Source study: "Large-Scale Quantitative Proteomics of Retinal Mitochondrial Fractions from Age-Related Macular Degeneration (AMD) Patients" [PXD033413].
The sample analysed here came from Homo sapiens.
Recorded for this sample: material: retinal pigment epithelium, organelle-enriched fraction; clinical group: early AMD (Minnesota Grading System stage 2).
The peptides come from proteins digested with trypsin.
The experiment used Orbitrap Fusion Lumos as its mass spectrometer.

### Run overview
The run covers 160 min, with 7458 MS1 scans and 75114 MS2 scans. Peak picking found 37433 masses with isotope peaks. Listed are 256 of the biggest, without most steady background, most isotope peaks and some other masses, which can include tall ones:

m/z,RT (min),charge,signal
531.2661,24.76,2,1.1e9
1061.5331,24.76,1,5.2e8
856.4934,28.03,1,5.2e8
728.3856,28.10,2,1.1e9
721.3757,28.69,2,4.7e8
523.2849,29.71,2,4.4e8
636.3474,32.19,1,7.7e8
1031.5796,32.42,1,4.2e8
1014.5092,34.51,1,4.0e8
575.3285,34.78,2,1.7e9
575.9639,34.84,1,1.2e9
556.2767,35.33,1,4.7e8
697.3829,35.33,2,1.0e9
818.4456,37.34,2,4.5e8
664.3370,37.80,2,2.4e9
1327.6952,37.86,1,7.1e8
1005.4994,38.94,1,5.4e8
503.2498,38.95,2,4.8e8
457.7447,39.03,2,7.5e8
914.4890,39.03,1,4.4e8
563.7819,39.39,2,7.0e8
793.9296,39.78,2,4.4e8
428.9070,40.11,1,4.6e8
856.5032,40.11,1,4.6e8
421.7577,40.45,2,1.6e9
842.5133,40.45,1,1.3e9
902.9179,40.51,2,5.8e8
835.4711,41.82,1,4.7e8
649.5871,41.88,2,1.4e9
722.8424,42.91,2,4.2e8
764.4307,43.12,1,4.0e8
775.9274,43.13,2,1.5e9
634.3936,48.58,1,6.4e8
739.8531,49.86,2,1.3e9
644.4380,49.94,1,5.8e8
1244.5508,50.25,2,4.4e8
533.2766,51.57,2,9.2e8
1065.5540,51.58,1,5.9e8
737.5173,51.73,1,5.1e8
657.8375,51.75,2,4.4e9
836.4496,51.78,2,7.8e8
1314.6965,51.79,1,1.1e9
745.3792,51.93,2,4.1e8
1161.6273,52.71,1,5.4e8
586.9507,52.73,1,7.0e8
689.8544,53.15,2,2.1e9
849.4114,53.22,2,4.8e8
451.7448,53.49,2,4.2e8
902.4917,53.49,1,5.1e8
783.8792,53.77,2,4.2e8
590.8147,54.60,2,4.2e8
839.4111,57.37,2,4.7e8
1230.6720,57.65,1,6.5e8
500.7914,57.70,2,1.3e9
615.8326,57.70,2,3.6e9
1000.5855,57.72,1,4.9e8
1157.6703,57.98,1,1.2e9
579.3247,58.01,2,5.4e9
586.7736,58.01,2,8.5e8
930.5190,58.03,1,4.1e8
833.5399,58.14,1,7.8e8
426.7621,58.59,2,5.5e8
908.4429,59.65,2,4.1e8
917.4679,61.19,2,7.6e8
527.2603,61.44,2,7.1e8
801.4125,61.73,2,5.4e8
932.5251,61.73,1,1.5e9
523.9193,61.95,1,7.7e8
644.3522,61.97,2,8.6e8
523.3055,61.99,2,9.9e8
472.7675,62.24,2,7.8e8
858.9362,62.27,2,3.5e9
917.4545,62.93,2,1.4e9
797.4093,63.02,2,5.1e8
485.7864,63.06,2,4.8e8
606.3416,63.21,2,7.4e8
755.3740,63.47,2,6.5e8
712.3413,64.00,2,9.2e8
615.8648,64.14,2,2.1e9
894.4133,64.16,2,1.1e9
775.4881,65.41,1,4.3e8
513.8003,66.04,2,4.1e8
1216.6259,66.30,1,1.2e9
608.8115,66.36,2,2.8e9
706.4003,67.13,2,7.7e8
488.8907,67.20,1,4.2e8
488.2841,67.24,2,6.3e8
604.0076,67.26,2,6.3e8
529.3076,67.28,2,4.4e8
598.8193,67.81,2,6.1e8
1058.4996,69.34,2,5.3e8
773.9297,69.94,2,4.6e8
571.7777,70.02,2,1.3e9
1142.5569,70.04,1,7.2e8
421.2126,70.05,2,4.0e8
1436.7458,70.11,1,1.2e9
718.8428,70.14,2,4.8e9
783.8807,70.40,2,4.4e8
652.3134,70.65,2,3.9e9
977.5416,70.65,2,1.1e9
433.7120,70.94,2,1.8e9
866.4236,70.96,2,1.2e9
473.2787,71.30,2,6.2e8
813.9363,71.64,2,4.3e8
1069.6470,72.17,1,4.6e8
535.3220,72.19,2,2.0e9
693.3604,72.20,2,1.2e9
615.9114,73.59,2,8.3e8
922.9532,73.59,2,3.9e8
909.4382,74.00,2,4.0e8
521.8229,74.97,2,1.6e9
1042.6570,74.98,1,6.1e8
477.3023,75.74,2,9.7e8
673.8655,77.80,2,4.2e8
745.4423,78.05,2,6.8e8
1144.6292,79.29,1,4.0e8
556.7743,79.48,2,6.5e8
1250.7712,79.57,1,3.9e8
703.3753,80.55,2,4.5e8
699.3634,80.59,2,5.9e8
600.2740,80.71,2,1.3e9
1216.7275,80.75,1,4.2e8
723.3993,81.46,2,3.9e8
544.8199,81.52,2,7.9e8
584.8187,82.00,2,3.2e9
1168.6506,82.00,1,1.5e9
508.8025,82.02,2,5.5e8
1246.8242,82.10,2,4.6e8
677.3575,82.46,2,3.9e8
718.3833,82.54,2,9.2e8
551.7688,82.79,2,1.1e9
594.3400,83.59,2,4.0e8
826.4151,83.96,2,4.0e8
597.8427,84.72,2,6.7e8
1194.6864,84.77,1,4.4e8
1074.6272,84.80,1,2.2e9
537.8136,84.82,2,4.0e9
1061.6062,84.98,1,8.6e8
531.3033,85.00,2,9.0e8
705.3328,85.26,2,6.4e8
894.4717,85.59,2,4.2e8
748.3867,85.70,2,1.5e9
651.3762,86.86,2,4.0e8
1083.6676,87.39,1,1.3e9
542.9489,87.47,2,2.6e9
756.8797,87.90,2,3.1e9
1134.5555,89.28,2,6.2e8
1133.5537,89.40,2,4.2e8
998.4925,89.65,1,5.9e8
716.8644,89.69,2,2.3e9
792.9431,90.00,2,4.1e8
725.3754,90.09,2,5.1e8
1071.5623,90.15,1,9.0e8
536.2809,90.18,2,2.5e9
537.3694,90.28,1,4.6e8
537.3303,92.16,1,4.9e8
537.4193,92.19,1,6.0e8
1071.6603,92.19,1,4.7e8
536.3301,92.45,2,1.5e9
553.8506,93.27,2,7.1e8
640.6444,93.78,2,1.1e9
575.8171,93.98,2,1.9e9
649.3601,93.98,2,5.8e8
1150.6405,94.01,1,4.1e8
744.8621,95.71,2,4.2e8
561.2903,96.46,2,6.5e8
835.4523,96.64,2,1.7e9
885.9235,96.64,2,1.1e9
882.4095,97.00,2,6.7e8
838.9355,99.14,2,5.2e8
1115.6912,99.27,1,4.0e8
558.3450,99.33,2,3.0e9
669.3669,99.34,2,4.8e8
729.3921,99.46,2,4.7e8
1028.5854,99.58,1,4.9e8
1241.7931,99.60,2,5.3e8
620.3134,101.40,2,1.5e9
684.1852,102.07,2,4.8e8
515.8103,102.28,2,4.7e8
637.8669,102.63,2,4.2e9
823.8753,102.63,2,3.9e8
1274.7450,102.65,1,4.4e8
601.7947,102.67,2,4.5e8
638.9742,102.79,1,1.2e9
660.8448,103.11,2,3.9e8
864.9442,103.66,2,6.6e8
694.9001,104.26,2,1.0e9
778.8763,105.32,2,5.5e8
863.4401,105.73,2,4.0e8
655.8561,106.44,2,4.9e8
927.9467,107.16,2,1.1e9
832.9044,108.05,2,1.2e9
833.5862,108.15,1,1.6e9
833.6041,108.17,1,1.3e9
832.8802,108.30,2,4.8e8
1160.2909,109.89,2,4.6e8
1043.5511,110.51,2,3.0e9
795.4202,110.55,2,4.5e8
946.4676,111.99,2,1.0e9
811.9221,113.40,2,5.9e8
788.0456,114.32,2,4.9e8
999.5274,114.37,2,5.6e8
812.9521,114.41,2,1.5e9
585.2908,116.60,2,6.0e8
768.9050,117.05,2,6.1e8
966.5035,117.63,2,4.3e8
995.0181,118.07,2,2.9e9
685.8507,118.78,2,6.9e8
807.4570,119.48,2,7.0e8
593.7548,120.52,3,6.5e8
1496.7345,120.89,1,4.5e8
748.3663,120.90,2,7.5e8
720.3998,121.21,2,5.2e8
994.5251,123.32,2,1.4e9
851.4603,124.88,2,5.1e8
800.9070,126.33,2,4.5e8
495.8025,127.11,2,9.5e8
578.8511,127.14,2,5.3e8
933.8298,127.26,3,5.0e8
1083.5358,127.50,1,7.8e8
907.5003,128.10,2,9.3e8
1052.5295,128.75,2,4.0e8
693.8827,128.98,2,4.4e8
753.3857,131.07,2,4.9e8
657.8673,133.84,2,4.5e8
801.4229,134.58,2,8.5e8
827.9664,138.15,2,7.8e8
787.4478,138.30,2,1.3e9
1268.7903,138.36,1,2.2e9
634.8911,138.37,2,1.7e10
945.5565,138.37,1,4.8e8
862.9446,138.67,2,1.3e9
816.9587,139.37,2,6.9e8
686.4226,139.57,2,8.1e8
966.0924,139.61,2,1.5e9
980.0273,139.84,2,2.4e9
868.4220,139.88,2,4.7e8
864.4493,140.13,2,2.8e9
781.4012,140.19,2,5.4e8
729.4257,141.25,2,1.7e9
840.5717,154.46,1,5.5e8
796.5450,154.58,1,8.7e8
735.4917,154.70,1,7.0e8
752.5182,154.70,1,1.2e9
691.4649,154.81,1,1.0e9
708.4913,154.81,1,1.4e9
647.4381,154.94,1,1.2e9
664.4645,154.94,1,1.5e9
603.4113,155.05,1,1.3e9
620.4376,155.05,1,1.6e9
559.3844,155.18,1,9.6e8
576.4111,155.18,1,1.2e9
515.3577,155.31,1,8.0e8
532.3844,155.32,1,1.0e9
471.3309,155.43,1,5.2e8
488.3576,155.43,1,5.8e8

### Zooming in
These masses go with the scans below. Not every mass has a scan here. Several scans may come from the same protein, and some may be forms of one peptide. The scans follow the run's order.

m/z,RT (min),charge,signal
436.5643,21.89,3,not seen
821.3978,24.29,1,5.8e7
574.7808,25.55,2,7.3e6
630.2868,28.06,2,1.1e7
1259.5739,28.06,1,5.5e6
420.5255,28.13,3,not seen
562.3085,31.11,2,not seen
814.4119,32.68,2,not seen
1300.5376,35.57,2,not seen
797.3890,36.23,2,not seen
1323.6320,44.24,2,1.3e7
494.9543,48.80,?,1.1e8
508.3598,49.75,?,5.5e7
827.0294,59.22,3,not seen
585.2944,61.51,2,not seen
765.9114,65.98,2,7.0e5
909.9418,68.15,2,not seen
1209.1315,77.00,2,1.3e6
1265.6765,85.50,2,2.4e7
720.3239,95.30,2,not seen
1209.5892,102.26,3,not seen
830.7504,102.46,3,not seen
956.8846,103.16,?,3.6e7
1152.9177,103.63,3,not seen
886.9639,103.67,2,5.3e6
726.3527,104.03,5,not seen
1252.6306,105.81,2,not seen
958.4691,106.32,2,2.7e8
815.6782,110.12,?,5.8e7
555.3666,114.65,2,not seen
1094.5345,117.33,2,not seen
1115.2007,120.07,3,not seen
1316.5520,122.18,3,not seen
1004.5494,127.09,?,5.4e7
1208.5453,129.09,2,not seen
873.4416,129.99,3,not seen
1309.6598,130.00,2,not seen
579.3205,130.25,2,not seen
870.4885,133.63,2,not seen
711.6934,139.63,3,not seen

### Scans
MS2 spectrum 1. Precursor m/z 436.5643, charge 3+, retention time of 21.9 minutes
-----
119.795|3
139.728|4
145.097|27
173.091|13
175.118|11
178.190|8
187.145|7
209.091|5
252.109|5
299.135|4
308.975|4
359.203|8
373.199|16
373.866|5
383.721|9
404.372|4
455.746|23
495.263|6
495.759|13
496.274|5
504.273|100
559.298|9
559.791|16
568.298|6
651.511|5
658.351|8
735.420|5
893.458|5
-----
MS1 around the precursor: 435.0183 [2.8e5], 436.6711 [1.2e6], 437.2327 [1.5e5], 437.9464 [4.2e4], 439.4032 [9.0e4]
What each peak is: 175.12: y1 +R, 359.20: y3 +PS, 383.72: y7^2, 455.75: y9^2 +GS, 504.27: y10^2 +P, 568.30: y11^2 +Q, 173.09: b2 +TA, 893.46: y9-NH3, 495.26: y10-H2O^2, 495.76: y10-NH3^2, 559.30: y11-H2O^2, 559.79: y11-NH3^2, 145.10: a2, 299.14: PGSG internal
Candidate peptides:
- TAQPGSGPPRPSR	0.99
From: Monocarboxylate transporter 4 (SLC16A3, O15427)

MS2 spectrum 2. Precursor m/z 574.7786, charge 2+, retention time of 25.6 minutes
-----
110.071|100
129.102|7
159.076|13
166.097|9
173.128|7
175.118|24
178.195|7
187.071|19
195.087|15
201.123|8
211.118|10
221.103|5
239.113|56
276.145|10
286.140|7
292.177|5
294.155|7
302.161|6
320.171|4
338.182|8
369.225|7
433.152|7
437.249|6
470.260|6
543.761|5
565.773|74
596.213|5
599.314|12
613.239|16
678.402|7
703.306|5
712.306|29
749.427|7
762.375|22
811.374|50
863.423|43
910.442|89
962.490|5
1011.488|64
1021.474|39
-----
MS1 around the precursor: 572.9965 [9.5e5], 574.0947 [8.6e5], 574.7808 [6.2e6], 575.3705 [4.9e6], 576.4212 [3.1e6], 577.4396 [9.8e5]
What each peak is: 175.12: y1 +R, 613.24: y4 +YC[Carbamidomethyl]D, 712.31: y5 +V, 811.37: y6 +V, 910.44: y7 +V, 1011.49: y8 +T, 239.11: b2 +HT, 338.18: b3 +V, 437.25: b4 +V, 433.15: y3-NH3, 596.21: y4-NH3, 221.10: b2-H2O, 320.17: b3-H2O, 211.12: a2, 565.77: precursor-H2O^2, 173.13: TV-CO internal, 201.12: TV internal, 110.07: H immonium
Candidate peptides:
- HTVVVYC[Carbamidomethyl]DR	0.99
From: Dephospho-CoA kinase domain-containing protein (DCAKD, Q8WVC6)

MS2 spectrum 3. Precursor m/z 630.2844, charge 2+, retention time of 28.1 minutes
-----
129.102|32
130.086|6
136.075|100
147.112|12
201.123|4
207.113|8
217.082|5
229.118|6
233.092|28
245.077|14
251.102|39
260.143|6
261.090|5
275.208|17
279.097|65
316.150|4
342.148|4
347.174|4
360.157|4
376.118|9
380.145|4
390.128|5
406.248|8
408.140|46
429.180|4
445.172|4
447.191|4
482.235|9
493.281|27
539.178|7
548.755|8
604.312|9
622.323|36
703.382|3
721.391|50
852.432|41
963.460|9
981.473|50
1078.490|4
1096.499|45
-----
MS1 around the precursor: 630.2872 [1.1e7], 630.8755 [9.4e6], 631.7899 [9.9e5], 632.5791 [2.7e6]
What each peak is: 147.11: y1 +K, 275.21: y2 +K, 406.25: y3 +M, 493.28: y4 +S, 622.32: y5 +E, 721.39: y6 +V, 852.43: y7 +M, 981.47: y8 +E, 1096.50: y9 +D, 548.76: y9^2, 279.10: b2 +YD, 408.14: b3 +E, 539.18: b4 +M, 129.10: y1-H2O, 130.09: y1-NH3, 604.31: y5-H2O, 703.38: y6-H2O, 963.46: y8-H2O, 482.24: y8-H2O^2, 1078.49: y9-H2O, 261.09: b2-H2O, 390.13: b3-H2O, 251.10: a2, 380.15: a3, 201.12: VE-CO internal, 217.08: ES internal, 229.12: VE internal, 245.08: DE internal, 260.14: MK internal, 316.15: VES internal, 342.15: EMV-H2O internal, 347.17: SMK internal, 360.16: EMV internal, 376.12: DEM internal, 447.19: MVES internal, 136.08: Y immonium
Candidate peptides:
- YDEMVESMKK	0.99
From: 14-3-3 protein epsilon (YWHAE, P62258)

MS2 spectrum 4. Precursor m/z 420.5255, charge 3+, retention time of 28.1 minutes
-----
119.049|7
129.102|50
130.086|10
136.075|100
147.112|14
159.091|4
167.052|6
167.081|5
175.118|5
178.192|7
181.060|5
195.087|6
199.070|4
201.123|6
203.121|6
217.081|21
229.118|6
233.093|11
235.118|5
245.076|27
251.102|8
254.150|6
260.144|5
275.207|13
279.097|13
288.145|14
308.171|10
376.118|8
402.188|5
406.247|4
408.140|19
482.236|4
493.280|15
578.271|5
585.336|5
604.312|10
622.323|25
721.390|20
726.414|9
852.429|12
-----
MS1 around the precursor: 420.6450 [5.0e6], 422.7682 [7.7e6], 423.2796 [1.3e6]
The same neutral mass as scan 3, at another charge and at about the same time. Recurring here: that scan's b3, y1, y2, y3, y4, y5, y6 and y7.
What each peak is: 147.11: y1 +K, 275.21: y2 +K, 406.25: y3 +M, 493.28: y4 +S, 622.32: y5 +E, 721.39: y6 +V, 852.43: y7 +M, 279.10: b2 +YD, 408.14: b3 +E, 129.10: y1-H2O, 130.09: y1-NH3, 604.31: y5-H2O, 482.24: y8-H2O^2, 251.10: a2, 199.07: ES-H2O internal, 201.12: VE-CO internal, 217.08: ES internal, 229.12: VE internal, 245.08: DE internal, 260.14: MK internal, 376.12: DEM internal, 136.08: Y immonium
Candidate peptides:
- YDEMVESMKK	0.99
From: 14-3-3 protein epsilon (YWHAE, P62258)

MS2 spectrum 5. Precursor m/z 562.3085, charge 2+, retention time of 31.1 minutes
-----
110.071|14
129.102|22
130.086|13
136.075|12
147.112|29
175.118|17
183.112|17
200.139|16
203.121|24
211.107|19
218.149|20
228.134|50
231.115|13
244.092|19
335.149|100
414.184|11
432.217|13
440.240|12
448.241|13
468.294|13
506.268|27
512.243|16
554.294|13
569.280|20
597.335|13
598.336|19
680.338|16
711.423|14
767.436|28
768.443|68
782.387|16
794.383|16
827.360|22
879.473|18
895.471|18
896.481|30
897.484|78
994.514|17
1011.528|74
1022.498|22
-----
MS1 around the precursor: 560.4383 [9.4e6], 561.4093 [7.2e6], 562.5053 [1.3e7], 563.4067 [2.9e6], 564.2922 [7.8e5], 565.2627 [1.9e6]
What each peak is: 147.11: y1 +K, 218.15: y2 +A, 468.29: y4 +HL, 597.34: y5 +E, 767.44: y7 +GL, 896.48: y8 +E, 228.13: b2 +IN, 129.10: y1-H2O, 130.09: y1-NH3, 211.11: b2-NH3, 200.14: a2, 110.07: H immonium
Candidate peptides:
- INEGLEHLAK	0.99
From: Gamma-soluble NSF attachment protein (NAPG, Q99747)

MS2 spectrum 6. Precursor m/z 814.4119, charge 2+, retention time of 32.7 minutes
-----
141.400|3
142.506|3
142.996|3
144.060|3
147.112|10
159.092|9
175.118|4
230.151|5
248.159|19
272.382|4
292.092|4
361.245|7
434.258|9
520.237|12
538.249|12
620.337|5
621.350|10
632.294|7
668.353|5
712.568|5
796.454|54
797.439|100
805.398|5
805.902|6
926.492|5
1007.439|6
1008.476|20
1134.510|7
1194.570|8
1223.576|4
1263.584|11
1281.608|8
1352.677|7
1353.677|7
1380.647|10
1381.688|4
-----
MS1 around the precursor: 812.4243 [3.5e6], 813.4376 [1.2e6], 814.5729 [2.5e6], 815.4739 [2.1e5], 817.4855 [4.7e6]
What each peak is: 147.11: y1 +K, 248.16: y2 +T, 434.26: y4 +SV, 620.34: y5 +W, 621.35: b5, 1008.48: b9, 1194.57: b10 +W, 1281.61: b11 +S, 1380.65: b12 +V, 230.15: y2-H2O, 1263.58: b11-H2O, 632.29: b11-H2O^2, 805.40: precursor-H2O^2, 805.90: precursor-NH3^2, 159.09: W immonium
Candidate peptides:
- RHVLDNSGEWSVTK	0.90
From: Dephospho-CoA kinase domain-containing protein (DCAKD, Q8WVC6)

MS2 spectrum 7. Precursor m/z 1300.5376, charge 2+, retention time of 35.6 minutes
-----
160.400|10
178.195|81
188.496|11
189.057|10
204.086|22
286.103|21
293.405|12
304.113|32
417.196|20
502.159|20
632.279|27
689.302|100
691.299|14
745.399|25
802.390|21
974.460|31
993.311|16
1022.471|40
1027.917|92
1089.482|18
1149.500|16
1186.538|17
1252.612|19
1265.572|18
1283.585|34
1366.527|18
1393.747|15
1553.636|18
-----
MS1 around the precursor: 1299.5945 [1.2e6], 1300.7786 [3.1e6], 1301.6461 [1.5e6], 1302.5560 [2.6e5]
What each peak is: 632.28: y5, 689.30: y6 +G, 802.39: y7 +I, 1022.47: y9 +GY, 1027.92: y17^2, 304.11: b3 +SSE, 417.20: b4 +L, 286.10: b3-H2O, 502.16: PEC[Carbamidomethyl]D internal
Candidate peptides:
- SSELEPEC[Carbamidomethyl]DQC[Carbamidomethyl]KDGYIGPNC[Carbamidomethyl]NK	0.90
From: Multiple epidermal growth factor-like domains protein 9 (MEGF9, Q9H1U4)

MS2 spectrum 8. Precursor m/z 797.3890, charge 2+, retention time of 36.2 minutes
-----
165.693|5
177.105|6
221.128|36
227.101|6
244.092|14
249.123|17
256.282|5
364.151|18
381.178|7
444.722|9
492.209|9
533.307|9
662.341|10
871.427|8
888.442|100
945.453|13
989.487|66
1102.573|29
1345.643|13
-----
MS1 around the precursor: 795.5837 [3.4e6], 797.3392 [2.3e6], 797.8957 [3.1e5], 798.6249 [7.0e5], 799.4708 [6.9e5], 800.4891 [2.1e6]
What each peak is: 533.31: y4, 662.34: y5 +E, 888.44: y7 +PE, 444.72: y7^2, 989.49: y8 +T, 1102.57: y9 +L, 1345.64: y11 +DQ, 249.12: b2 +TF, 364.15: b3 +D, 492.21: b4 +Q, 871.43: y7-NH3, 221.13: a2, 227.10: PE internal, 244.09: DQ internal
Candidate peptides:
- TFDQLTPEESKE[Methyl]R	0.55
- TFDQLTPEESKER[Methyl]	0.20
- TFDQLTPEESK[Methyl]ER	0.05
- TFDQLTPEE[Methyl]SKER	0.05
These differ only in where the modification sits.
From: Calumenin (CALU, O43852)

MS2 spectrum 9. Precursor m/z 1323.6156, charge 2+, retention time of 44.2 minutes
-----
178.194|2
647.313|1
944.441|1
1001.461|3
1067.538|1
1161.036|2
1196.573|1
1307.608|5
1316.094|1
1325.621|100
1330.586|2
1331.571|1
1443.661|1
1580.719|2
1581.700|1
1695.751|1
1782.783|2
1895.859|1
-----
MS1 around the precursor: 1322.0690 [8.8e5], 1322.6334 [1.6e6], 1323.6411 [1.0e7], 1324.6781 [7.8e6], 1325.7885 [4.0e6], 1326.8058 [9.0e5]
What each peak is: no ion series assigned
Candidate peptides: no peptide assigned

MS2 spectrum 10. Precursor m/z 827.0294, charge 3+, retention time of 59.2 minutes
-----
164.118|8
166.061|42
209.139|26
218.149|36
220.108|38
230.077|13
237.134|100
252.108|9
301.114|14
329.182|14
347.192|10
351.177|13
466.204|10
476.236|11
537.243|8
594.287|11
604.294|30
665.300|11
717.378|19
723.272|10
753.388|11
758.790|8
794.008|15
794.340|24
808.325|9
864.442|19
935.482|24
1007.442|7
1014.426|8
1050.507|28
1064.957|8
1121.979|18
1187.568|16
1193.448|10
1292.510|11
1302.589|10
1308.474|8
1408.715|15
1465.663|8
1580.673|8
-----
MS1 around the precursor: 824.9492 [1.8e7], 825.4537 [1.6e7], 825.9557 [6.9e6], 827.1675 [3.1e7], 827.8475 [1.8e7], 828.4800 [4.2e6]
What each peak is: 218.15: y2 +AK, 347.19: y3 +E, 476.24: y4 +E, 604.29: y6 +GA, 717.38: y7 +L, 864.44: y8 +F, 935.48: y9 +A, 1050.51: y10 +D, 1187.57: y11 +H, 594.29: y11^2, 1302.59: y12 +D, 1465.66: y13 +Y, 1580.67: y14 +D, 1007.44: y18^2, 1064.96: y19^2 +D, 1121.98: y20^2 +N, 794.01: y21^3 +H, 237.13: b2 +VH, 351.18: b3 +N, 466.20: b4 +D, 537.24: b5 +A, 665.30: b6 +Q, 1014.43: b9 +SFD, 1292.51: b11 +YD, 808.33: b14^2 +HDA, 329.18: y3-H2O, 209.14: a2, 230.08: ND internal, 252.11: HN internal, 301.11: NDA internal, 794.34: y21^3 iso1
Candidate peptides:
- VHNDAQSFDYDHDAFLGAEEAK	0.99
From: Calumenin (CALU, O43852)

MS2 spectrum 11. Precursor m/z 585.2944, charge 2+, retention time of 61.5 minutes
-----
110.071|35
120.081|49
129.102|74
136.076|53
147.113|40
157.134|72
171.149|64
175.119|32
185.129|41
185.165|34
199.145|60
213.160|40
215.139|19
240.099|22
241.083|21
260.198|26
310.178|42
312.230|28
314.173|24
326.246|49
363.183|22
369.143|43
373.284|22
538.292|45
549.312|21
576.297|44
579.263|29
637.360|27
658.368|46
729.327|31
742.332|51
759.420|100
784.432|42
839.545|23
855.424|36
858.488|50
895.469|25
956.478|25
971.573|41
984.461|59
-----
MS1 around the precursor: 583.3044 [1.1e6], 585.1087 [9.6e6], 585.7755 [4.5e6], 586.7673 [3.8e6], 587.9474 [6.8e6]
What each peak is: 147.11: y1 +K, 310.18: y2 +Y, 538.29: y4 +DL, 637.36: y5 +V, 784.43: y6 +F, 129.10: y1-H2O, 895.47: y7-NH3, 240.10: b2-H2O, 241.08: b2-NH3, 369.14: b3-NH3, 729.33: b6-H2O, 576.30: precursor-H2O^2, 120.08: F immonium, 136.08: Y immonium
Candidate peptides:
- QEQFVDLYK	0.99
From: Endoplasmic reticulum transmembrane helix translocase (ATP13A1, Q9HD20)

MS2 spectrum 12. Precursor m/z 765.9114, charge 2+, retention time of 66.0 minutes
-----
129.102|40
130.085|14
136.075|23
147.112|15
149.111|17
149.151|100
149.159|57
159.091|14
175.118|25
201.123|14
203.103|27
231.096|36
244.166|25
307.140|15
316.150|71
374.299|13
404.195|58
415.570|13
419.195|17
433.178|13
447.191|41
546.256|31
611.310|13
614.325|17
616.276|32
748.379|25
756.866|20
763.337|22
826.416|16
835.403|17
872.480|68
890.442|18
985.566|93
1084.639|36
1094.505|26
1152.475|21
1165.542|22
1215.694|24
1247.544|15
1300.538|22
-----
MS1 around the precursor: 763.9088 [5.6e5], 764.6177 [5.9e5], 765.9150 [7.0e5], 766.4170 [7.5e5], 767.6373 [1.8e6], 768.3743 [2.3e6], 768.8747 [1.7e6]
What each peak is: 147.11: y1 +K, 244.17: y2 +P, 872.48: y8, 985.57: y9 +L, 1084.64: y10 +V, 1215.69: y11 +M, 316.15: b3 +SDI, 447.19: b4 +M, 546.26: b5 +V, 129.10: y1-H2O, 130.09: y1-NH3, 419.20: a4
Candidate peptides:
- SDIMVLGDINTKPK	0.90
From: Solute carrier family 12 member 2 (SLC12A2, P55011)

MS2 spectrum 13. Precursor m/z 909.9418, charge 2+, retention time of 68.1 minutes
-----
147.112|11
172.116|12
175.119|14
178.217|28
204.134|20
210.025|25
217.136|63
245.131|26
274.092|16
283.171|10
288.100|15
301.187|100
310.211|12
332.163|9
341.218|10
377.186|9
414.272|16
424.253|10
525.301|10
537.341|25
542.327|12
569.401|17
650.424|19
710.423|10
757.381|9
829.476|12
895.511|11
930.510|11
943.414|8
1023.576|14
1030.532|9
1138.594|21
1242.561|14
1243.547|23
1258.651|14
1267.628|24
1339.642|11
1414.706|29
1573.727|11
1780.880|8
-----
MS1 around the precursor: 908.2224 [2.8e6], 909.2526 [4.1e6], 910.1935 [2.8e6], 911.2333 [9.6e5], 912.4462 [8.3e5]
What each peak is: 175.12: y1 +R, 710.42: y6, 895.51: y8 +NA, 1023.58: y9 +Q, 1138.59: y10 +D, 1267.63: y11 +E, 1414.71: y12 +F, 757.38: y13^2 +V, 288.10: b3-H2O
Candidate peptides:
- MSSVFEDQNAATHLIR	0.99
From: [Pyruvate dehydrogenase [acetyl-transferring]]-phosphatase 1, mitochondrial (PDP1, Q9P0J1)

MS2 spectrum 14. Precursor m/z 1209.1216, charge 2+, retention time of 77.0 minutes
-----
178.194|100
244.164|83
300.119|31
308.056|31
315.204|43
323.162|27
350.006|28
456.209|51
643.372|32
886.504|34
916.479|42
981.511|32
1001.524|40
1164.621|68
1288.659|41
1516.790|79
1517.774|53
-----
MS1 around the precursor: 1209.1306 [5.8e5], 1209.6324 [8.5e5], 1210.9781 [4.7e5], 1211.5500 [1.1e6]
What each peak is: 244.16: y2 +PK, 315.20: y3 +A, 643.37: y6 +QSI, 886.50: y8 +KD, 1001.52: y9 +D, 1288.66: y12 +STV, 1516.79: y14 +DL, 300.12: b3-H2O, 456.21: b5-H2O
Candidate peptides:
- STEVGITNVDLSTVDKDQSIAPK	0.90
From: Dolichyl-diphosphooligosaccharide--protein glycosyltransferase subunit 2 (RPN2, P04844)

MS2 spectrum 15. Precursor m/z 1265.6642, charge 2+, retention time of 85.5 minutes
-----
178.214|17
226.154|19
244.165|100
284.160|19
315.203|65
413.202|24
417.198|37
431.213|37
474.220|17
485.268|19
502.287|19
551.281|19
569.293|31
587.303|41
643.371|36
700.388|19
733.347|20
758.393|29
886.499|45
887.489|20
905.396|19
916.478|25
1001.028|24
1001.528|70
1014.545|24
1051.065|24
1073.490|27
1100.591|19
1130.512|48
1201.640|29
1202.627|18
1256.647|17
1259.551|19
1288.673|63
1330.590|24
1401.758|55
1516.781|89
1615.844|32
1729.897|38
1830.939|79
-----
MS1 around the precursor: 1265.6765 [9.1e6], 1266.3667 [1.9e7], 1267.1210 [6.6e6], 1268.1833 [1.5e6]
Against scan 14, this peptide measures about 113.09 Da heavier. The peaks in common include scan 14's y2, y3, y6, y8, y9, y12 and y14.
What each peak is: 244.17: y2 +PK, 315.20: y3 +A, 643.37: y6 +QSI, 886.50: y8 +KD, 1001.53: y9 +D, 1100.59: y10 +V, 1201.64: y11 +T, 1288.67: y12 +S, 1401.76: y13 +L, 1516.78: y14 +D, 1615.84: y15 +V, 1729.90: y16 +N, 1830.94: y17 +T, 1001.03: y19^2 +GI, 431.21: b4, 587.30: b6 +VG, 700.39: b7 +I, 1014.55: b10 +TNV, 226.15: y2-H2O, 284.16: b3-H2O, 413.20: b4-H2O, 569.29: b6-H2O, 417.20: STEV internal
Candidate peptides:
- ISTEVGITNVDLSTVDKDQSIAPK	0.99
From: Dolichyl-diphosphooligosaccharide--protein glycosyltransferase subunit 2 (RPN2, P04844)
Apparently also in the isolation window: VGDSVDAEGPAGDSVDAEGPLGDNIQAEGPAGDSVDAEGR/3 at m/z 1265.89, with 733.35: y7, 905.40: y9, 1073.49: y11, 1130.51: y12, 1259.55: y13, 1330.59: y14

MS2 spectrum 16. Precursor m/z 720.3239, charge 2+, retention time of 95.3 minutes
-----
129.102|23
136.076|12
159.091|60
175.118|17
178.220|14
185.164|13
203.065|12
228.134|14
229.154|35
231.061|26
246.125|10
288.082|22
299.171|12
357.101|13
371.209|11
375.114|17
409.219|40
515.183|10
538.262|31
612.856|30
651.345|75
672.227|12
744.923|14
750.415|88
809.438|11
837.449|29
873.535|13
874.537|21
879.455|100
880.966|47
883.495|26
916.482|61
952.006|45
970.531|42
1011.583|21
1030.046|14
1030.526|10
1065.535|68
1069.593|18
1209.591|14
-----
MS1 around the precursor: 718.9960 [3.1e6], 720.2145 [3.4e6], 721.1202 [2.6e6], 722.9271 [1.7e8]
What each peak is: 175.12: y1 +R, 538.26: y4 +E[Methyl]GY, 651.35: y5 +I, 750.42: y6 +V, 879.46: y7 +E, 1065.54: y8 +W, 1209.59: y10 +GS, 231.06: b2 +DD, 288.08: b3 +G, 375.11: b4 +S, 357.10: b4-H2O, 672.23: b6-H2O, 203.07: a2, 136.08: Y immonium, 159.09: W immonium
Candidate peptides:
- DDGSWEVIE[Methyl]GYR	0.30
- DDGSWEVIEGYR[Methyl]	0.25
These differ only in where the modification sits.
From: Glutamate dehydrogenase 1, mitochondrial (GLUD1, P00367) (or a close relative), if the peptide is right

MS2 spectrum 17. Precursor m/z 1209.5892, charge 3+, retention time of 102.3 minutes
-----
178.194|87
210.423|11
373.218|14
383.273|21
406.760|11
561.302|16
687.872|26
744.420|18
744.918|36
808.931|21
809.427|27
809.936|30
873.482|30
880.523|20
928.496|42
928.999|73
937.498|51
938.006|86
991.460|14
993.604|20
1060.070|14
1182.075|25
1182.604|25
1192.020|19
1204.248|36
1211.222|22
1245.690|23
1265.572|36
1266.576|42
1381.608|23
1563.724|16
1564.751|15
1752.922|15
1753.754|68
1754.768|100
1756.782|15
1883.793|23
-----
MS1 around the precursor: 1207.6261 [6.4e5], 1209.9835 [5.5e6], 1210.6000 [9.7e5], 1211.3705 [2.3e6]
What each peak is: 373.22: y3 +PTR, 561.30: y5 +ST, 1265.57: y12, 1753.75: y16, 383.27: b3 +LLR, 880.52: b8, 993.60: b9 +L, 1245.69: b11 +HD, 687.87: b12^2 +E, 744.42: b13^2 +L, 808.93: b14^2 +E, 937.50: b16^2 +KE, 928.50: b16-H2O^2, 929.00: b16-NH3^2, 809.43: b14^2 iso1, 809.94: b14^2 iso2, 938.01: b16^2 iso1, 1266.58: y12 iso1, 1754.77: y16 iso1
Candidate peptides:
- LLRPSLAELHDELEKEPFEDGFANGEESTPTR	0.90
From: Solute carrier family 12 member 2 (SLC12A2, P55011)

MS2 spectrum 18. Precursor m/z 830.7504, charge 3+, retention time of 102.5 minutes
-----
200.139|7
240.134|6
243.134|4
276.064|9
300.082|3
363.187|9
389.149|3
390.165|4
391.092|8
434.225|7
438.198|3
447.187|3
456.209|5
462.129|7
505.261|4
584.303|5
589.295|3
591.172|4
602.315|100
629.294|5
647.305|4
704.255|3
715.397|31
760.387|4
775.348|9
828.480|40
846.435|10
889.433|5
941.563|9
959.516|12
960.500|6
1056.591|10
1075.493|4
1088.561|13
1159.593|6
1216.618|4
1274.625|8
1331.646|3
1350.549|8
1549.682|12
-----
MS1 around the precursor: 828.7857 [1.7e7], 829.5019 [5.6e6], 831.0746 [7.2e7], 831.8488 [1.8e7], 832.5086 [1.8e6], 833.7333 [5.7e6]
What each peak is: 363.19: y3 +SEK, 434.23: y4 +A, 505.26: y5 +A, 602.32: y6 +P, 715.40: y7 +I, 828.48: y8 +L, 941.56: y9 +I, 1056.59: y10 +D, 1216.62: y11 +C[Carbamidomethyl], 1331.65: y12 +D, 200.14: b2 +AK, 589.30: b5 +PYE, 846.44: b8 +GSI, 959.52: b9 +L, 1088.56: b10 +E, 1159.59: b11 +A, 1274.63: b12 +D, 1549.68: b14 +C[Carbamidomethyl]D, 775.35: b14^2, 584.30: y6-H2O, 629.29: b6-NH3, 240.13: PAA internal, 243.13: LE internal, 276.06: DC[Carbamidomethyl] internal, 389.15: C[Carbamidomethyl]DI internal, 390.17: PYE internal, 391.09: DC[Carbamidomethyl]D internal, 447.19: PYEG internal, 456.21: PAASE internal, 462.13: ADC[Carbamidomethyl]D internal, 647.31: PYEGSI internal
Candidate peptides:
- AKPYEGSILEADC[Carbamidomethyl]DILIPAASEK	0.99
From: Glutamate dehydrogenase 1, mitochondrial (GLUD1, P00367)

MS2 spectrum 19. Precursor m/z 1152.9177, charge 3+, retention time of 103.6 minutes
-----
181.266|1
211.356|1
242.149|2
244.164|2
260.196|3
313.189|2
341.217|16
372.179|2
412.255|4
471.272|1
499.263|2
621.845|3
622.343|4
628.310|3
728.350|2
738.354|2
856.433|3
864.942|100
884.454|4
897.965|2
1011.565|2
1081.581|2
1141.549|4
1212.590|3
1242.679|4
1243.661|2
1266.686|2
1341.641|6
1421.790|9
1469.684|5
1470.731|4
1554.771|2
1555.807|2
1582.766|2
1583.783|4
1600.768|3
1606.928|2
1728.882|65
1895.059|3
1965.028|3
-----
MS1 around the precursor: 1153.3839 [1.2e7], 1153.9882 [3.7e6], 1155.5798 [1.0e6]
What each peak is: 1728.88: b15, 864.94: b15^2, 856.43: b15-NH3^2, 1582.77: b27-H2O^2
Candidate peptides:
- MNVRMFSLM[Oxidation]VGIFSVLNTTQFFIFDLNQK	0.15
- M[Oxidation]NVRMFSLMVGIFSVLNTTQFFIFDLNQK	0.10
- MNVRM[Oxidation]FSLMVGIFSVLNTTQFFIFDLNQK	0.10
These differ only in where the modification sits.
From: Transmembrane protein 217B (TMEM217B, A0A494BZU4), if the peptide is right
Apparently also in the isolation window: AAVAWEAGKPLSIEEIEVAPPK/2 at m/z 1153.12, with 242.15: b3, 244.16: y2, 313.19: b4, 341.22: y3, 412.26: y4, 499.26: b5, 628.31: b6, 1421.79: y13, 1965.03: b19

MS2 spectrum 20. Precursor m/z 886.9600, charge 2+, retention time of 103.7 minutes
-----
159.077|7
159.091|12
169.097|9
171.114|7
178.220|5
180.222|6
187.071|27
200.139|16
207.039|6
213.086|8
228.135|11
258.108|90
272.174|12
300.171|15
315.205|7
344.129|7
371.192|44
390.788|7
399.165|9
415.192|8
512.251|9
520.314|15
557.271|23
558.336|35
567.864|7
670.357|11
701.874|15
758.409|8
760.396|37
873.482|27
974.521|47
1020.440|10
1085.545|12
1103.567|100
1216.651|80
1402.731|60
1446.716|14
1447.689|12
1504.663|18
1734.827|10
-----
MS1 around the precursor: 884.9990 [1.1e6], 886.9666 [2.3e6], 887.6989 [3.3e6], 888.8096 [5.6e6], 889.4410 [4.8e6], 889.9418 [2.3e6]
What each peak is: 315.21: y3 +PAK, 558.34: y5 +SR, 760.40: y7 +SD, 873.48: y8 +L, 974.52: y9 +T, 1103.57: y10 +E, 1216.65: y11 +L, 1402.73: y12 +W, 701.87: y12^2, 758.41: y13^2 +L, 187.07: b2 +DA, 258.11: b3 +A, 371.19: b4 +L, 557.27: b5 +W, 670.36: b6 +L, 200.14: y2-H2O, 159.08: a2, 169.10: PA internal, 272.17: LW-CO internal, 300.17: LW internal, 159.09: W immonium
Candidate peptides:
- DAALWLETLSDSRPAK	0.99
From: Phospholipid-transporting ATPase VB (ATP10B, O94823)

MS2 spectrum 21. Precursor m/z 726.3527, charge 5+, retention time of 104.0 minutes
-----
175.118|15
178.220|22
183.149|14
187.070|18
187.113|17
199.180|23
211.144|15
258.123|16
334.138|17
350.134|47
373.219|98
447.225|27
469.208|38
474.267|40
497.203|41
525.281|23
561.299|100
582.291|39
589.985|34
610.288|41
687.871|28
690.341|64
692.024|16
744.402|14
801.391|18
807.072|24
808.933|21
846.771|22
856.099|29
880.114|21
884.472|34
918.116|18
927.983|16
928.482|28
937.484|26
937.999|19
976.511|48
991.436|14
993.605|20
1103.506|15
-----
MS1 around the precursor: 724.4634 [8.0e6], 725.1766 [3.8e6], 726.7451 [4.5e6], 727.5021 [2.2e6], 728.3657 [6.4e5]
What each peak is: 175.12: y1 +R, 373.22: y3 +PT, 187.11: y3^2, 474.27: y4 +T, 561.30: y5 +S, 690.34: y6 +E, 991.44: y9 +N[Deamidated]GE, 993.61: b9, 687.87: b12^2 +HDE, 744.40: b13^2 +L, 808.93: b14^2 +E, 807.07: b21^3, 856.10: b22^3 +F, 918.12: b24^3 +AN[Deamidated], 199.18: a2, 187.07: AN[Deamidated] internal, 334.14: FAN[Deamidated] internal
Candidate peptides:
- LLRPSLAELHDELEKEPFEDGFAN[Deamidated]GEESTPTR	0.40
From: Solute carrier family 12 member 2 (SLC12A2, P55011), if the peptide is right

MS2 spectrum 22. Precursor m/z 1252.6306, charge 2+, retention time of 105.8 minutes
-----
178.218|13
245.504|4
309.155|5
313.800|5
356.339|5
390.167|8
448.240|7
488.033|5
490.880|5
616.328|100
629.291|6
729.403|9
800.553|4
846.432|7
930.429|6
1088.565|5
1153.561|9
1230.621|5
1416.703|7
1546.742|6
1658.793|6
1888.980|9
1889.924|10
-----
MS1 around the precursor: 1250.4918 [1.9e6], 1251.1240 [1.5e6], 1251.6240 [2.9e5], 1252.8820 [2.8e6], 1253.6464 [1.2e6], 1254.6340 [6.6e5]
What each peak is: 448.24: y4, 616.33: y6 +PA, 729.40: y7 +I, 1230.62: y11, 1416.70: y13 +AD, 846.43: b8, 1088.57: b10 +LE, 629.29: b6-NH3, 390.17: PYE internal
Candidate peptides:
- AKPYEGSILEADC[Carbamidomethyl]DILIPAASE[Methyl]K	0.35
From: Glutamate dehydrogenase 1, mitochondrial (GLUD1, P00367), if the peptide is right

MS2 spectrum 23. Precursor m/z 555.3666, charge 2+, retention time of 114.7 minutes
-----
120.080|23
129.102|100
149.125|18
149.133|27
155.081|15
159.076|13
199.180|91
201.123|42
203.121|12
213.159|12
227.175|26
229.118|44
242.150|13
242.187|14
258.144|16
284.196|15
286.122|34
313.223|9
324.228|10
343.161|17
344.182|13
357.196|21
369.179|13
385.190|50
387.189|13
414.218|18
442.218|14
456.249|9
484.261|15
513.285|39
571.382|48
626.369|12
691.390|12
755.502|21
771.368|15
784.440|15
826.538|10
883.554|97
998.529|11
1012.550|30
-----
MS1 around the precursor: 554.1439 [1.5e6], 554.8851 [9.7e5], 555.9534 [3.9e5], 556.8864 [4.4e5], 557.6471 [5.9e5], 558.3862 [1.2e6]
What each peak is: 571.38: y5, 755.50: y7 +AL, 826.54: y8 +A, 883.55: y9 +G, 227.18: b2 +LL, 284.20: b3 +G, 129.10: y1-H2O, 199.18: a2, 242.15: LGA internal, 324.23: LPL internal
Candidate peptides:
- LLGAALPLLTK	0.90
From: Myb-binding protein 1A (MYBBP1A, Q9BQG0)

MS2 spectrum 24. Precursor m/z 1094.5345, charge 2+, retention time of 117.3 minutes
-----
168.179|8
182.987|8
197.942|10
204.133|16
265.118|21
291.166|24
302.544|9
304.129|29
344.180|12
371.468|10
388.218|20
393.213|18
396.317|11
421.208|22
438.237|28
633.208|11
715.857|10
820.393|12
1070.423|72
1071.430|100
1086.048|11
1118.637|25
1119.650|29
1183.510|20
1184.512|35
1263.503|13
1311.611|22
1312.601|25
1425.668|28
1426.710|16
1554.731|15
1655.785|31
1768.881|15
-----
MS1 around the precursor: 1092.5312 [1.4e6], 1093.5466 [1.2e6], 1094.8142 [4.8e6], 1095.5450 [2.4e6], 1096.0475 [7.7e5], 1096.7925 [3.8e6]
What each peak is: 204.13: y2 +GK, 291.17: y3 +S, 438.24: y4 +F, 1070.42: y9, 1183.51: y10 +L, 1311.61: y11 +K, 265.12: b2 +YT, 421.21: b4 +GV, 1118.64: b10, 304.13: b3-H2O, 393.21: a4, 344.18: LTE internal, 1119.65: b10 iso1
Candidate peptides:
- YTGVLTELKLPC[Carbamidomethyl]EMDFSGK	0.90
From: Glycine dehydrogenase (decarboxylating), mitochondrial (GLDC, P23378)

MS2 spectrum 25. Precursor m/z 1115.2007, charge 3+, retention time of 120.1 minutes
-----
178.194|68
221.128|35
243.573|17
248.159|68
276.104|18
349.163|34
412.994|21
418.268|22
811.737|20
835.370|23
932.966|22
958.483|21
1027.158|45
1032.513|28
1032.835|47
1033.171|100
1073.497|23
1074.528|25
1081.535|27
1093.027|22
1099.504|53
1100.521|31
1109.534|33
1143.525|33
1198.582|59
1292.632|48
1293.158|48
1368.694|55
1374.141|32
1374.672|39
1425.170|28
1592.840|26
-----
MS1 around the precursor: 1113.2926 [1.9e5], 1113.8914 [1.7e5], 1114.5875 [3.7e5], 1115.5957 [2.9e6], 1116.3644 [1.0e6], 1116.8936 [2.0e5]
What each peak is: 248.16: y2 +TK, 418.27: y4 +AV, 1099.50: y10, 1198.58: y11 +V, 1368.69: y13 +GI, 1292.63: y24^2, 1374.14: y25^2 +Y, 1073.50: b19^2, 1143.53: b10-NH3, 221.13: a2, 1109.53: precursor-NH3^3, 349.16: PNH internal
Candidate peptides:
- TFPNHYSIVTGLYEESHGIVANSMYDAVTK	0.60
From: Bis(5'-adenosyl)-triphosphatase ENPP4 (ENPP4, Q9Y6X5), if the peptide is right

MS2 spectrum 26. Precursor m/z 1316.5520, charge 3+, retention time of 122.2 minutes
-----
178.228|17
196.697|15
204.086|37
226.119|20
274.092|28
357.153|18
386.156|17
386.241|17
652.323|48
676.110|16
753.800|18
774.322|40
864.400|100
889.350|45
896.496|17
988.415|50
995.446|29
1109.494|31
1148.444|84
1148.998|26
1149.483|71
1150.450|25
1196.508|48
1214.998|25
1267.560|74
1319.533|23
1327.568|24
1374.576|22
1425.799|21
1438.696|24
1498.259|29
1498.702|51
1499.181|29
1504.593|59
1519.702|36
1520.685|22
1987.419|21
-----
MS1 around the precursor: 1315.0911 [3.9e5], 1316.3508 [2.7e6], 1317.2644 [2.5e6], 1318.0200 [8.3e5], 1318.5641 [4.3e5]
What each peak is: no ion series assigned
Candidate peptides: unidentified

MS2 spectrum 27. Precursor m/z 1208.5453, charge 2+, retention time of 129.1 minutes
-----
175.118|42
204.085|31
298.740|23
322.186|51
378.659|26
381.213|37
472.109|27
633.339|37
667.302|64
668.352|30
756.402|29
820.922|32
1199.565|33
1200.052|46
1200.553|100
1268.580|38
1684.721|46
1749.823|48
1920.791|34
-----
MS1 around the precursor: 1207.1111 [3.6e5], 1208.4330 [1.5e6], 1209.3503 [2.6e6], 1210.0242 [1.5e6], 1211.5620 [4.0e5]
What each peak is: 381.21: y3 +FSK, 668.35: y6 +SSL, 1684.72: y14, 1920.79: y16 +HV, 633.34: b6, 1199.57: precursor-H2O^2, 1200.05: precursor-NH3^2, 1200.55: precursor-NH3^2 iso1
Candidate peptides:
- EGPLVHVAC[Carbamidomethyl]C[Carbamidomethyl]C[Carbamidomethyl]GNFFSSLFSK	0.90
From: H(+)/Cl(-) exchange transporter 4 (CLCN4, P51793)

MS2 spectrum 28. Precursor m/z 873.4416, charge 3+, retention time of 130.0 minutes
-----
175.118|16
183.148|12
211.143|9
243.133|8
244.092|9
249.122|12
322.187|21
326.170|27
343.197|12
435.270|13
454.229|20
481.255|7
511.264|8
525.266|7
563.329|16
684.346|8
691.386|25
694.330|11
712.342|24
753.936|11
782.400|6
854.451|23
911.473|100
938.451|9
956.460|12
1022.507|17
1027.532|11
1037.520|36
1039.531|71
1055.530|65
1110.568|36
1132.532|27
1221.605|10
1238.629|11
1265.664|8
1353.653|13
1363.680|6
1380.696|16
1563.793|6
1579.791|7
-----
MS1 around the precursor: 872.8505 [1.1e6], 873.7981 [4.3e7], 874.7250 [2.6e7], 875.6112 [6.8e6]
What each peak is: 175.12: y1 +R, 322.19: y2 +F, 435.27: y3 +L, 563.33: y4 +Q, 691.39: y5 +Q, 854.45: y6 +Y, 911.47: y7 +G, 1039.53: y8 +Q, 1110.57: y9 +A, 1238.63: y10 +Q, 1353.65: y11 +D, 1563.79: y13 +PL, 782.40: y13^2, 712.34: b6, 956.46: b8 +PF, 1055.53: b9 +V, 1265.66: b11 +PL, 1380.70: b12 +D, 1579.79: b14 +QA, 1221.61: y10-NH3, 694.33: b6-H2O, 938.45: b8-H2O, 1037.52: b9-H2O, 1363.68: b12-NH3, 249.12: a2, 684.35: a6, 1027.53: a9, 183.15: PL-CO internal, 211.14: PL internal, 244.09: DQ internal, 326.17: PLD internal, 454.23: PLDQ internal, 481.26: HPFV internal, 525.27: PLDQA internal
Candidate peptides:
- EFANIHPFVPLDQAQGYQQLFR	0.99
From: Glycine dehydrogenase (decarboxylating), mitochondrial (GLDC, P23378)

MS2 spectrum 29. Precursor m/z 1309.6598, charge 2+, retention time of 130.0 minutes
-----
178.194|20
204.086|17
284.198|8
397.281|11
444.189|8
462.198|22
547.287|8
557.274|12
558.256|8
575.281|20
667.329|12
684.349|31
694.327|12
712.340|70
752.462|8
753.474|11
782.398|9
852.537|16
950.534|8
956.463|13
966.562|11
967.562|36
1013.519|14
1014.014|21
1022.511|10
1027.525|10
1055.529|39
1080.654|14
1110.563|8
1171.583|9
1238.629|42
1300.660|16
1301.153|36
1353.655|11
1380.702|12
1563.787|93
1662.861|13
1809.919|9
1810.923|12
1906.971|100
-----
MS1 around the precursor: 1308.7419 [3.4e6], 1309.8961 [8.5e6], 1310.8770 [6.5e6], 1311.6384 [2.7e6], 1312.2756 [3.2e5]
The same neutral mass as scan 28, in a different charge state and at about the same time. Shared peaks include scan 28's b8, b9, b12, y9, y10, y11, y13 and y13^2.
What each peak is: 1110.56: y9, 1238.63: y10 +Q, 1353.66: y11 +D, 1563.79: y13 +PL, 782.40: y13^2, 1662.86: y14 +V, 1809.92: y15 +F, 1906.97: y16 +P, 1022.51: y17^2 +H, 462.20: b4, 575.28: b5 +I, 712.34: b6 +H, 956.46: b8 +PF, 1055.53: b9 +V, 1380.70: b12 +PLD, 1013.52: y17-H2O^2, 1014.01: y17-NH3^2, 444.19: b4-H2O, 557.27: b5-H2O, 558.26: b5-NH3, 694.33: b6-H2O, 547.29: a5, 684.35: a6, 1300.66: precursor-H2O^2, 1301.15: precursor-NH3^2, 1810.92: y15 iso1
Candidate peptides:
- EFANIHPFVPLDQAQGYQQLFR	0.90
From: Glycine dehydrogenase (decarboxylating), mitochondrial (GLDC, P23378)

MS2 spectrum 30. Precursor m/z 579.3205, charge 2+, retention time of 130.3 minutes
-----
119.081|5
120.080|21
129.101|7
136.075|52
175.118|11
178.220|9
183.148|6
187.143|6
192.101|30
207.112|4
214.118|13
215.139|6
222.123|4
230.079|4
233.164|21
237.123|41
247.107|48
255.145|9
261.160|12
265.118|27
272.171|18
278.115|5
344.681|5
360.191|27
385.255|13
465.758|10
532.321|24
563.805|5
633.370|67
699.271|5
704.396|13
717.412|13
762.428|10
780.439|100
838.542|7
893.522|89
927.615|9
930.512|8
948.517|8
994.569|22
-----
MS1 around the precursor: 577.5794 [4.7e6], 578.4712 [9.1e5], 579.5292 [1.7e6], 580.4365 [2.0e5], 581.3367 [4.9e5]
What each peak is: 175.12: y1 +R, 272.17: y2 +P, 385.26: y3 +L, 532.32: y4 +F, 633.37: y5 +T, 780.44: y6 +F, 893.52: y7 +L, 994.57: y8 +T, 265.12: b2 +YT, 255.15: y2-NH3, 762.43: y6-H2O, 247.11: b2-H2O, 360.19: b3-H2O, 237.12: a2, 187.14: TL-CO internal, 215.14: TL internal, 233.16: LF-CO internal, 261.16: LF internal, 120.08: F immonium, 136.08: Y immonium
Candidate peptides:
- YTLFTFLPR	0.99
From: Phospholipid-transporting ATPase VB (ATP10B, O94823)

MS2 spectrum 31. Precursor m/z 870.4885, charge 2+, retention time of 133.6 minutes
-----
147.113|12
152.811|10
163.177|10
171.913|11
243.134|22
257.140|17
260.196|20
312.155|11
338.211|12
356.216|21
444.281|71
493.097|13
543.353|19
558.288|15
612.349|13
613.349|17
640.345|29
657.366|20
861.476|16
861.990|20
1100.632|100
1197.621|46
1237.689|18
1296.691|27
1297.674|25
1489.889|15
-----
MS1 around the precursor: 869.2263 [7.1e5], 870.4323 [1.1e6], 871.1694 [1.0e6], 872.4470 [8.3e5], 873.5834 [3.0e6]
What each peak is: 147.11: y1 +K, 260.20: y2 +L, 444.28: y4 +PS, 543.35: y5 +V, 1100.63: y10, 1237.69: y11 +H, 243.13: b2 +EL, 356.22: b3 +L, 640.35: b5 +FH, 1197.62: b10, 1296.69: b11 +V, 338.21: b3-H2O, 612.35: a5, 861.48: precursor-H2O^2, 558.29: PALFE internal
Candidate peptides:
- ELLFHPALFEVPSLK	0.99
From: Nuclear receptor-binding protein (NRBP1, Q9UHY1)

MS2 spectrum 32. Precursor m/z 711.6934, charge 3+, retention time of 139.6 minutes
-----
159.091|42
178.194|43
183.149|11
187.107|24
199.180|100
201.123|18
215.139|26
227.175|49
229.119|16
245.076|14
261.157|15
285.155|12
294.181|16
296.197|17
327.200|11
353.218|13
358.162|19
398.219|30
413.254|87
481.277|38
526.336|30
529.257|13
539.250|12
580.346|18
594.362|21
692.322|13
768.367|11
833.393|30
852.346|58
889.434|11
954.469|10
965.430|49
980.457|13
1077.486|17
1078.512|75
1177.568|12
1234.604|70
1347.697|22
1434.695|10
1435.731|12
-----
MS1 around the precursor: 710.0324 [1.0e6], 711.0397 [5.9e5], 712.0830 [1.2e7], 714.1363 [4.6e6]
What each peak is: 261.16: y2 +NK, 398.22: y3 +H, 529.26: y4 +M, 692.32: y5 +Y, 852.35: y6 +C[Carbamidomethyl], 965.43: y7 +I, 1078.51: y8 +L, 1177.57: y9 +V, 1234.60: y10 +G, 1347.70: y11 +L, 1434.70: y12 +S, 889.43: y15^2 +DLD, 227.18: b2 +IL, 768.37: b7-H2O, 199.18: a2, 201.12: SL internal, 229.12: DL internal, 245.08: ED internal, 358.16: LED internal
Candidate peptides:
- ILEDLDSLGVLIC[Carbamidomethyl]YMHNK	0.99
From: Acyl-coenzyme A thioesterase 9, mitochondrial (ACOT9, Q9Y305)

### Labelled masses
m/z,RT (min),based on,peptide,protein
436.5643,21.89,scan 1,TAQPGSGPPRPSR,SLC16A3
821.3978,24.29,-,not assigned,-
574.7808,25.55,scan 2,HTVVVYC[Carbamidomethyl]DR,DCAKD
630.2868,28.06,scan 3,YDEMVESMKK,YWHAE
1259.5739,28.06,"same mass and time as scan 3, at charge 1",YDEMVESMKK,YWHAE
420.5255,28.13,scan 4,YDEMVESMKK,YWHAE
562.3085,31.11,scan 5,INEGLEHLAK,NAPG
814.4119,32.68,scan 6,RHVLDNSGEWSVTK,DCAKD
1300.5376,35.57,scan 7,SSELEPEC[Carbamidomethyl]DQC[Carbamidomethyl]KDGYIGPNC[Carbamidomethyl]NK,MEGF9
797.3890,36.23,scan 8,TFDQLTPEESKE[Methyl]R (site uncertain),CALU
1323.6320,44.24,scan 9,not assigned,-
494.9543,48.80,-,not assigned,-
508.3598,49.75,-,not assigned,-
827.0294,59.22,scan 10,VHNDAQSFDYDHDAFLGAEEAK,CALU
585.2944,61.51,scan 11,QEQFVDLYK,ATP13A1
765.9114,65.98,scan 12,SDIMVLGDINTKPK,SLC12A2
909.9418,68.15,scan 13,MSSVFEDQNAATHLIR,PDP1
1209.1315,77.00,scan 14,STEVGITNVDLSTVDKDQSIAPK,RPN2
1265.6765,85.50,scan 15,ISTEVGITNVDLSTVDKDQSIAPK,RPN2
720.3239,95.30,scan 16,DDGSWEVIE[Methyl]GYR (only a guess),"GLUD1 (or a close relative), if the peptide is right"
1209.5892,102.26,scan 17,LLRPSLAELHDELEKEPFEDGFANGEESTPTR,SLC12A2
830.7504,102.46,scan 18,AKPYEGSILEADC[Carbamidomethyl]DILIPAASEK,GLUD1
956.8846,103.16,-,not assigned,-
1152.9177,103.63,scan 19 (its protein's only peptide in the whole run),MNVRMFSLM[Oxidation]VGIFSVLNTTQFFIFDLNQK (only a guess),"TMEM217B, if the peptide is right (rests on one peptide)"
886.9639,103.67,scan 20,DAALWLETLSDSRPAK,ATP10B
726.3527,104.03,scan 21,LLRPSLAELHDELEKEPFEDGFAN[Deamidated]GEESTPTR (only a guess),"SLC12A2, if the peptide is right"
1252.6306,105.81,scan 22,AKPYEGSILEADC[Carbamidomethyl]DILIPAASE[Methyl]K (only a guess),"GLUD1, if the peptide is right"
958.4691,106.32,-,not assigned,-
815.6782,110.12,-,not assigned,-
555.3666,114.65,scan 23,LLGAALPLLTK,MYBBP1A
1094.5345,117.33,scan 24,YTGVLTELKLPC[Carbamidomethyl]EMDFSGK,GLDC
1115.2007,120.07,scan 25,TFPNHYSIVTGLYEESHGIVANSMYDAVTK (uncertain),"ENPP4, if the peptide is right"
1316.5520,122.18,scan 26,not assigned,-
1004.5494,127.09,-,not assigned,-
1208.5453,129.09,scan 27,EGPLVHVAC[Carbamidomethyl]C[Carbamidomethyl]C[Carbamidomethyl]GNFFSSLFSK,CLCN4
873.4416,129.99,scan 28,EFANIHPFVPLDQAQGYQQLFR,GLDC
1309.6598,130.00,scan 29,EFANIHPFVPLDQAQGYQQLFR,GLDC
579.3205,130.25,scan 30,YTLFTFLPR,ATP10B
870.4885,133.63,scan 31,ELLFHPALFEVPSLK,NRBP1
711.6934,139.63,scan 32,ILEDLDSLGVLIC[Carbamidomethyl]YMHNK,ACOT9

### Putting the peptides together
- Scans 2 and 6: 2 peptides of Dephospho-CoA kinase domain-containing protein (DCAKD, Q8WVC6). These scans cover residues 129-137 and 173-186 of its 231 residues.
- Scans 8 and 10: 2 peptides of Calumenin (CALU, O43852). These scans cover residues 38-72 of its 315 residues.
- Scans 12 and 17: 2 peptides of Solute carrier family 12 member 2 (SLC12A2, P55011). These scans cover residues 238-269 and 1084-1097 of its 1212 residues. Scan 21 may belong here too.
- Scans 14 and 15: 2 peptides of Dolichyl-diphosphooligosaccharide--protein glycosyltransferase subunit 2 (RPN2, P04844). These scans cover residues 369-392 of its 631 residues.
- Scans 20 and 30: 2 peptides of Phospholipid-transporting ATPase VB (ATP10B, O94823). These scans cover residues 76-84 and 556-571 of its 1461 residues.
- Scans 24, 28 and 29: 2 peptides of Glycine dehydrogenase (decarboxylating), mitochondrial (GLDC, P23378). These scans cover residues 239-257 and 575-596 of its 1020 residues.